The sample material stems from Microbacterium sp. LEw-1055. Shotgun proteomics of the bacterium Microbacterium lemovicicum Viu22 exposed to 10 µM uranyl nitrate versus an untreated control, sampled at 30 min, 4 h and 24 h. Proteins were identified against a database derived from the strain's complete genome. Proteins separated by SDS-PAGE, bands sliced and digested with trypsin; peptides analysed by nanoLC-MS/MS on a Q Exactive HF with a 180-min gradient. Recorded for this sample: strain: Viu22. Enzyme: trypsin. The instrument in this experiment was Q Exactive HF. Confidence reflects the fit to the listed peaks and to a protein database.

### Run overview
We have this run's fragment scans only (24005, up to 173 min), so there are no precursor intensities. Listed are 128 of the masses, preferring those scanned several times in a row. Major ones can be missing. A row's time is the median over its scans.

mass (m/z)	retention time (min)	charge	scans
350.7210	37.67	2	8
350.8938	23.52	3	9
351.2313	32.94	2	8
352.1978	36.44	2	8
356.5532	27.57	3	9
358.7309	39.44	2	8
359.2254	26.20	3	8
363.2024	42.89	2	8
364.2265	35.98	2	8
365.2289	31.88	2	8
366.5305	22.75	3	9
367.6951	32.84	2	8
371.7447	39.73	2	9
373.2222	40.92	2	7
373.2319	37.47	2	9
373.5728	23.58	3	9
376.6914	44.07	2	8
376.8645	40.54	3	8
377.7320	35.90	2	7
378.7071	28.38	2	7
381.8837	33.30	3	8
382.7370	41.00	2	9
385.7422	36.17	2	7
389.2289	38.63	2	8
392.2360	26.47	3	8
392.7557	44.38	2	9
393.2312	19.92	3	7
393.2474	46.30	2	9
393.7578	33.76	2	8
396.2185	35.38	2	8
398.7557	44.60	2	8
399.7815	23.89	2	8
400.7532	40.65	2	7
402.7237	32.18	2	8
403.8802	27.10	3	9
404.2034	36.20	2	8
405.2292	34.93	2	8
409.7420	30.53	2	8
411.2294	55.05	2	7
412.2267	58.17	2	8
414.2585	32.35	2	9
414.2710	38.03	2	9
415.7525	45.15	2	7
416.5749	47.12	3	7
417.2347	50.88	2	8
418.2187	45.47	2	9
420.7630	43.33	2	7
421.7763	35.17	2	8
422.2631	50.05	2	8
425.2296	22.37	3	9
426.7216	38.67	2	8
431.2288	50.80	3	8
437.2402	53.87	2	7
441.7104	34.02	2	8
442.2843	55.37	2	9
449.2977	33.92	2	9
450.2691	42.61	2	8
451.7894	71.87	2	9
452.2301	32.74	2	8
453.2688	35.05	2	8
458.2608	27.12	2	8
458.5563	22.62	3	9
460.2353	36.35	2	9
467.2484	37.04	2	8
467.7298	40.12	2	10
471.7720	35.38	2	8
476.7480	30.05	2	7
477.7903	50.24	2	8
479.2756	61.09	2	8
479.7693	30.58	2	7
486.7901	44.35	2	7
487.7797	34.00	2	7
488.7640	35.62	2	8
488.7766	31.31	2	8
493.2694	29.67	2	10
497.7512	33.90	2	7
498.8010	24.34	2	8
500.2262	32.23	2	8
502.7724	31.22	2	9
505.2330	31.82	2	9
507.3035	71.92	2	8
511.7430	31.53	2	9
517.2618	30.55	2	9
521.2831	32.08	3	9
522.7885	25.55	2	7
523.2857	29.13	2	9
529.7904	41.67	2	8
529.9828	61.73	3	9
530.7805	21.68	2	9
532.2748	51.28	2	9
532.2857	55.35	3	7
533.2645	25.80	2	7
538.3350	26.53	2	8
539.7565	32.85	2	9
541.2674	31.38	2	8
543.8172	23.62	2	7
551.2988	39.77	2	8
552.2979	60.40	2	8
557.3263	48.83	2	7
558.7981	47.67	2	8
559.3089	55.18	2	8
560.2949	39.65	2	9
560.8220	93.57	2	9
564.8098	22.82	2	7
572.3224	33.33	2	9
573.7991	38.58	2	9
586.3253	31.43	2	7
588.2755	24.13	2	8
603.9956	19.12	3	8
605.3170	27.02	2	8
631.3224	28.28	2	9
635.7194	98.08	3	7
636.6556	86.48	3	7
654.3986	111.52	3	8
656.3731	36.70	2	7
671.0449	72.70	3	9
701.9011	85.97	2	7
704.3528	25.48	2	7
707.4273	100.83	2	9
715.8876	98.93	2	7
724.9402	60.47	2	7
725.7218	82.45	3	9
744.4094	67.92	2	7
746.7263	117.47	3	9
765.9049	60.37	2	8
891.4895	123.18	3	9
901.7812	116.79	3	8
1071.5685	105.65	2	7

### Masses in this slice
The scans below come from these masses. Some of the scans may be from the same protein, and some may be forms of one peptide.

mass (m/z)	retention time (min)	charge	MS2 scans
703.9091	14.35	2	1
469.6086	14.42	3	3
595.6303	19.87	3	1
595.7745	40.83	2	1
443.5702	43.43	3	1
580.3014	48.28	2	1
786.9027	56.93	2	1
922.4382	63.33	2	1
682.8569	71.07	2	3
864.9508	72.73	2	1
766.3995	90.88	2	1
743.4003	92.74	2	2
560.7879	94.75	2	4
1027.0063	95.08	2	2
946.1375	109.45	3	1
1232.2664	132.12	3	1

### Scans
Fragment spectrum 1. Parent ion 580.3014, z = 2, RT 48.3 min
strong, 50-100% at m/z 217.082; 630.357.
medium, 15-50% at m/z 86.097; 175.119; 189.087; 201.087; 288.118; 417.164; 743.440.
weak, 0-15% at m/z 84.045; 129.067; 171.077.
What each peak is:
m/z 175.119: y_1
m/z 630.357: y_6
m/z 743.440: y_7
m/z 217.082: b_2
m/z 288.118: b_3
m/z 417.164: b_4
m/z 189.087: a_2
m/z 201.087: int. AE
m/z 84.045: immonium E-H2O
m/z 86.097: immonium L/I
Leading candidate: TDAELPTGLSR
Match confidence: 99%

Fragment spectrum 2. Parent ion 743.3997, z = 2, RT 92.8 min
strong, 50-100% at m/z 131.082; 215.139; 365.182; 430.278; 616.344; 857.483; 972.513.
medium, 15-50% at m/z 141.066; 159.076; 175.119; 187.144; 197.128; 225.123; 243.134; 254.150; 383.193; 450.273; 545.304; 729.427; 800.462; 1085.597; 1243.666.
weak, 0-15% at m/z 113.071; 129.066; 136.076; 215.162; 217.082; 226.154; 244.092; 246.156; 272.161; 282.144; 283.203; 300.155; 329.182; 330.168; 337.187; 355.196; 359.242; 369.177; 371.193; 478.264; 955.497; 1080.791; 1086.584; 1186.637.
What each peak is:
m/z 175.119: y_1
m/z 246.156: y_2
m/z 359.242: y_3
m/z 430.278: y_4
m/z 545.304: y_5
m/z 616.344: y_6
m/z 729.427: y_7
m/z 800.462: y_8
m/z 857.483: y_9
m/z 972.513: y_10
m/z 1085.597: y_11
m/z 1186.637: y_12
m/z 1243.666: y_13
m/z 243.134: b_2
m/z 300.155: b_3
m/z 225.123: b_2-H2O
m/z 282.144: b_3-H2O
m/z 383.193: b_4-H2O
m/z 215.139: a_2
m/z 272.161: a_3
m/z 129.066: int. GA
m/z 131.082: int. GT-CO
m/z 141.066: int. GT-H2O
m/z 159.076: int. GT
m/z 244.092: int. DGA
m/z 330.168: int. TLD
m/z 371.193: int. AIAD
Leading candidate: ELGTLDGAIADAIAR
Match confidence: 99%

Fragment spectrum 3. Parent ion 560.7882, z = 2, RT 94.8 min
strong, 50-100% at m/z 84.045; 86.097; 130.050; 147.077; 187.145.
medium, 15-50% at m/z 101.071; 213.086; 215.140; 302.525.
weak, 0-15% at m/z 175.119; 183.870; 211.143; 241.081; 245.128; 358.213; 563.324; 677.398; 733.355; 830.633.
What each peak is:
m/z 147.077: y_1
m/z 245.128: b_2
m/z 358.213: b_3
m/z 733.355: b_6
m/z 130.050: y_1-NH3
m/z 211.143: int. PL
m/z 213.086: int. PD
m/z 84.045: immonium Q-NH3
m/z 86.097: immonium L/I
m/z 101.071: immonium Q
Leading candidate: FPLYPDLQQ
Match confidence: 98%
Source protein: Serine hydroxymethyltransferase (glyA, A0A4Y3QGL4, Microbacterium testaceum)

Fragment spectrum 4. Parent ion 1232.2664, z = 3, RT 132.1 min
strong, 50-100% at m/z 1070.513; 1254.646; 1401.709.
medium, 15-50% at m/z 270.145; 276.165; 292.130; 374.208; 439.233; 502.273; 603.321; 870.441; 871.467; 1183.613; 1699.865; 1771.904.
What each peak is:
m/z 276.165: y_2
m/z 439.233: y_3
m/z 870.441: y_7
m/z 1070.513: y_9
m/z 1183.613: y_10
m/z 1254.646: y_11
m/z 1401.709: y_12
m/z 1699.865: y_15
m/z 270.145: b_3
m/z 292.130: int. YQ
m/z 374.208: int. PIY
Leading candidate: ATPIYQTTSYVFDNADHAANLFALAEFGNIYTR
Match confidence: 90%
Source protein: O-succinylhomoserine sulfhydrylase (MTE01_04100, A0A4Y3QH44, Microbacterium testaceum)

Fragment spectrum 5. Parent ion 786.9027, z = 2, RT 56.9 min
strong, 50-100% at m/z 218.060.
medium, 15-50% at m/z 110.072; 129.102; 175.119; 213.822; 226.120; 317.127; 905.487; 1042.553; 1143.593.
What each peak is:
m/z 175.119: y_1
m/z 905.487: y_8
m/z 1042.553: y_9
m/z 1143.593: y_10
m/z 218.060: b_2
m/z 317.127: b_3
m/z 110.072: immonium H
Leading candidate: GC(cam)VLTHGNFVELAR
Match confidence: 90%

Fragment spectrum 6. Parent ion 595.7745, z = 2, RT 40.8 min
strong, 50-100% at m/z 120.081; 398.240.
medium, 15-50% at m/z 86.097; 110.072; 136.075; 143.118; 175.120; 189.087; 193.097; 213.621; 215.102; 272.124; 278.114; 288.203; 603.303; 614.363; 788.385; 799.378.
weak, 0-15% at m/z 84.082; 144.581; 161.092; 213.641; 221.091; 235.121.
What each peak is:
m/z 175.120: y_1
m/z 288.203: y_2
m/z 603.303: y_5
m/z 788.385: y_7
m/z 215.102: b_2
m/z 272.124: b_3
m/z 86.097: immonium L/I
Leading candidate: VDGMNADAELR
Match confidence: 80%
Competing matches: something unlisted (20%)

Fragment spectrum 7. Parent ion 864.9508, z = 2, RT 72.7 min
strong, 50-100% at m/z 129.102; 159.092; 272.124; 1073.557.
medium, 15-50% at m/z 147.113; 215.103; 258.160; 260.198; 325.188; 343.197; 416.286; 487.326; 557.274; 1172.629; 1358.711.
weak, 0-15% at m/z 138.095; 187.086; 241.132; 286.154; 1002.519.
What each peak is:
m/z 147.113: y_1
m/z 260.198: y_2
m/z 416.286: y_4
m/z 487.326: y_5
m/z 1002.519: y_10
m/z 1073.557: y_11
m/z 1172.629: y_12
m/z 1358.711: y_13
m/z 215.103: b_2
m/z 272.124: b_3
m/z 557.274: b_5
m/z 129.102: y_1-H2O
m/z 258.160: int. VW-CO
m/z 286.154: int. VW
m/z 159.092: immonium W
Leading candidate: VDGVWVANDTNAAGVIK
Match confidence: 99%

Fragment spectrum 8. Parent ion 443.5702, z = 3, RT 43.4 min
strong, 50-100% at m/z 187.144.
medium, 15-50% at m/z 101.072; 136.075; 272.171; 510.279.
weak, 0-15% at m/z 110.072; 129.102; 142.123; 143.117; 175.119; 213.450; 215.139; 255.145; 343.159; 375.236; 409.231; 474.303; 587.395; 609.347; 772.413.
What each peak is:
m/z 175.119: y_1
m/z 272.171: y_2
m/z 409.231: y_3
m/z 510.279: y_4
m/z 609.347: y_5
m/z 772.413: y_6
m/z 215.139: b_2
m/z 255.145: y_2-NH3
m/z 187.144: a_2
m/z 343.159: int. IND
m/z 110.072: immonium H
m/z 136.075: immonium Y
Leading candidate: TIINDYVTHPR
Match confidence: 99%

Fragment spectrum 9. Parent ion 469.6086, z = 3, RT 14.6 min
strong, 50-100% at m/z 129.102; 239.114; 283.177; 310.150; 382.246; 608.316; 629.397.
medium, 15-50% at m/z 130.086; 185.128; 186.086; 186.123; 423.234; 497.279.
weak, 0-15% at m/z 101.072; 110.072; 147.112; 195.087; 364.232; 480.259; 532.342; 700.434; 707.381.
What each peak is:
m/z 147.112: y_1
m/z 532.342: y_5
m/z 629.397: y_6
m/z 700.434: y_7
m/z 239.114: b_2
m/z 310.150: b_3
m/z 423.234: b_4
m/z 480.259: b_5
m/z 608.316: b_6
m/z 707.381: b_7
m/z 129.102: y_1-H2O
m/z 130.086: y_1-NH3
m/z 185.128: int. AI
m/z 186.086: int. GQ
m/z 186.123: int. GK
m/z 283.177: int. PGK
m/z 382.246: int. PGKV
m/z 101.072: immonium Q
m/z 110.072: immonium H
Leading candidate: THAIGQVAPGKVTK
Match confidence: 99%

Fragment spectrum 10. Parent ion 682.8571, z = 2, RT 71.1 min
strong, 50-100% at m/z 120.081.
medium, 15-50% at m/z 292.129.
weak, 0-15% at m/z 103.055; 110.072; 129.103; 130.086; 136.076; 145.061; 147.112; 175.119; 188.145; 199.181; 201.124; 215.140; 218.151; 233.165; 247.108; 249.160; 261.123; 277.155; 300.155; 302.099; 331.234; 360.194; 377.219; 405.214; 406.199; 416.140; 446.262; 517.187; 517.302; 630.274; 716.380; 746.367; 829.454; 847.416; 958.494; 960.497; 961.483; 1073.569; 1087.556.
What each peak is:
m/z 147.112: y_1
m/z 218.151: y_2
m/z 331.234: y_3
m/z 446.262: y_4
m/z 517.302: y_5
m/z 746.367: y_7
m/z 847.416: y_8
m/z 960.497: y_9
m/z 1073.569: y_10
m/z 145.061: b_2
m/z 292.129: b_3
m/z 405.214: b_4
m/z 129.103: y_1-H2O
m/z 130.086: y_1-NH3
m/z 201.124: y_2-NH3
m/z 377.219: a_4
m/z 215.140: int. LT
m/z 300.155: int. ADL
m/z 302.099: int. DAD
m/z 416.140: int. NDAD
m/z 120.081: immonium F
Leading candidate: SGFILTNDADLAK
Match confidence: 99%
Source protein: a variant or close relative of Serine hydroxymethyltransferase (glyA, A0A4Y3QGL4, Microbacterium testaceum)

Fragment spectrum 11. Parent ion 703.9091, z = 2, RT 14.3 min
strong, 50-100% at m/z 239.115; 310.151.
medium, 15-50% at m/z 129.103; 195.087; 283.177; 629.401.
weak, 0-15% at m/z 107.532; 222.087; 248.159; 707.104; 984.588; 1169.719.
Same neutral mass as scan 9, in a different charge state and at about the same time. Recurring here: scan 9's b_2, b_3 and y_6.
What each peak is:
m/z 248.159: y_2
m/z 629.401: y_6
m/z 984.588: y_10
m/z 239.115: b_2
m/z 310.151: b_3
m/z 129.103: y_1-H2O
m/z 283.177: int. PGK
Leading candidate: THAIGQVAPGKVTK
Match confidence: 90%

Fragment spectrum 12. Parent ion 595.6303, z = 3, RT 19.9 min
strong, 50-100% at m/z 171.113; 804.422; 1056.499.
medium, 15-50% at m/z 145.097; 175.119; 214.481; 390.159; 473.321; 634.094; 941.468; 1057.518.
What each peak is:
m/z 175.119: y_1
m/z 473.321: y_4
m/z 804.422: y_7
m/z 941.468: y_8
m/z 1056.499: y_9
m/z 171.113: b_2
Leading candidate: IGEGTATVDHSEDKVAR
Match confidence: 90%

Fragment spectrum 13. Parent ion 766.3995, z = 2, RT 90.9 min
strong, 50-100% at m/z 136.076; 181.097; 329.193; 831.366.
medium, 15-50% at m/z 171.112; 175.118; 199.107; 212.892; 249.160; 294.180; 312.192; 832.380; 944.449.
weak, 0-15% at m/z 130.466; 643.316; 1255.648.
What each peak is:
m/z 175.118: y_1
m/z 329.193: y_3
m/z 643.316: y_7
m/z 831.366: y_9
m/z 944.449: y_10
m/z 1255.648: y_13
m/z 249.160: a_2
m/z 171.112: int. LG
m/z 181.097: int. PT-H2O
m/z 199.107: int. PT
m/z 294.180: int. LPT-H2O
m/z 312.192: int. LPT
m/z 136.076: immonium Y
Leading candidate: YLPTLLGMAGADGPR
Match confidence: 90%

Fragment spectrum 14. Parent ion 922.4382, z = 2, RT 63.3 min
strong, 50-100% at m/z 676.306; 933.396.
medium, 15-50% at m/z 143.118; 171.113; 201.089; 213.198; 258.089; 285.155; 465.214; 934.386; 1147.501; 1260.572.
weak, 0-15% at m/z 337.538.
What each peak is:
m/z 465.214: y_4
m/z 676.306: y_6
m/z 933.396: y_8
m/z 1147.501: y_10
m/z 1260.572: y_11
m/z 171.113: b_2
m/z 143.118: a_2
m/z 201.089: int. AE
m/z 258.089: int. PC(cam)
m/z 285.155: int. NGL
Leading candidate: VAENGLLDVPC(cam)PNC(cam)GTK
Match confidence: 90%

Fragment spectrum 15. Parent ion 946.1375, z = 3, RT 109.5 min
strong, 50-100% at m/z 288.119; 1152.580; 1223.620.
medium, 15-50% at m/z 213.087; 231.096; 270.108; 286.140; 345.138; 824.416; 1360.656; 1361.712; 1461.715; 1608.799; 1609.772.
What each peak is:
m/z 824.416: y_8
m/z 1152.580: y_12
m/z 1223.620: y_13
m/z 1360.656: y_14
m/z 1461.715: y_15
m/z 1608.799: y_16
m/z 286.140: b_3
m/z 213.087: int. ET-H2O
m/z 231.096: int. ET
m/z 270.108: int. GET-H2O
m/z 288.119: int. GET
m/z 345.138: int. GETG
Leading candidate: VGETGADTEIAAIFTHASGALSTSISSSR
Match confidence: 90%

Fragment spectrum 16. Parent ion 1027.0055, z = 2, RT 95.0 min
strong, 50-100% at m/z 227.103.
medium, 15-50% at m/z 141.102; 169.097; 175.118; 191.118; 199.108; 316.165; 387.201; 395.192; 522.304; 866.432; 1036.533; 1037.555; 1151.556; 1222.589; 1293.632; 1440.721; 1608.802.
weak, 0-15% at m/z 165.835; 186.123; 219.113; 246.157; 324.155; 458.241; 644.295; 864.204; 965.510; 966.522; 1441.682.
What each peak is:
m/z 175.118: y_1
m/z 246.157: y_2
m/z 522.304: y_4
m/z 866.432: y_8
m/z 965.510: y_9
m/z 1036.533: y_10
m/z 1151.556: y_11
m/z 1222.589: y_12
m/z 1293.632: y_13
m/z 1440.721: y_14
m/z 1608.802: y_16
m/z 219.113: b_2
m/z 316.165: b_3
m/z 191.118: a_2
m/z 141.102: int. AP-CO
m/z 169.097: int. AP
m/z 199.108: int. PE-CO
m/z 227.103: int. PE
m/z 324.155: int. PEP
m/z 387.201: int. PAFA
m/z 395.192: int. APEP
m/z 458.241: int. PAFAA
m/z 966.522: y_9 isotope
Leading candidate: FAPEPAFAADAVGTADLYAR
Match confidence: 99%

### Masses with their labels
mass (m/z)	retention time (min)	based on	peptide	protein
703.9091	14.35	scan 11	THAIGQVAPGKVTK	-
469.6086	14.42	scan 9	THAIGQVAPGKVTK	-
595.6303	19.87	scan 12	IGEGTATVDHSEDKVAR	-
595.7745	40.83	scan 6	VDGMNADAELR (uncertain)	-
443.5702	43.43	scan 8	TIINDYVTHPR	-
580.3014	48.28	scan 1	TDAELPTGLSR	-
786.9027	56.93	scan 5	GC(cam)VLTHGNFVELAR	-
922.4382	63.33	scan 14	VAENGLLDVPC(cam)PNC(cam)GTK	-
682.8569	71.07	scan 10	SGFILTNDADLAK	a variant or close relative of glyA
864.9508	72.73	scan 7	VDGVWVANDTNAAGVIK	-
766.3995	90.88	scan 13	YLPTLLGMAGADGPR	-
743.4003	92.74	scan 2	ELGTLDGAIADAIAR	-
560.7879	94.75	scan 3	FPLYPDLQQ	glyA
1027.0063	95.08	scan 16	FAPEPAFAADAVGTADLYAR	-
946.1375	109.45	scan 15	VGETGADTEIAAIFTHASGALSTSISSSR	-
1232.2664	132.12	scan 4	ATPIYQTTSYVFDNADHAANLFALAEFGNIYTR	O-succinylhomoserine sulfhydrylase (A0A4Y3QH44)

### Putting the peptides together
- Scans 3 and 10: 2 peptides of Serine hydroxymethyltransferase (glyA, A0A4Y3QGL4, Microbacterium testaceum) or of its close relatives.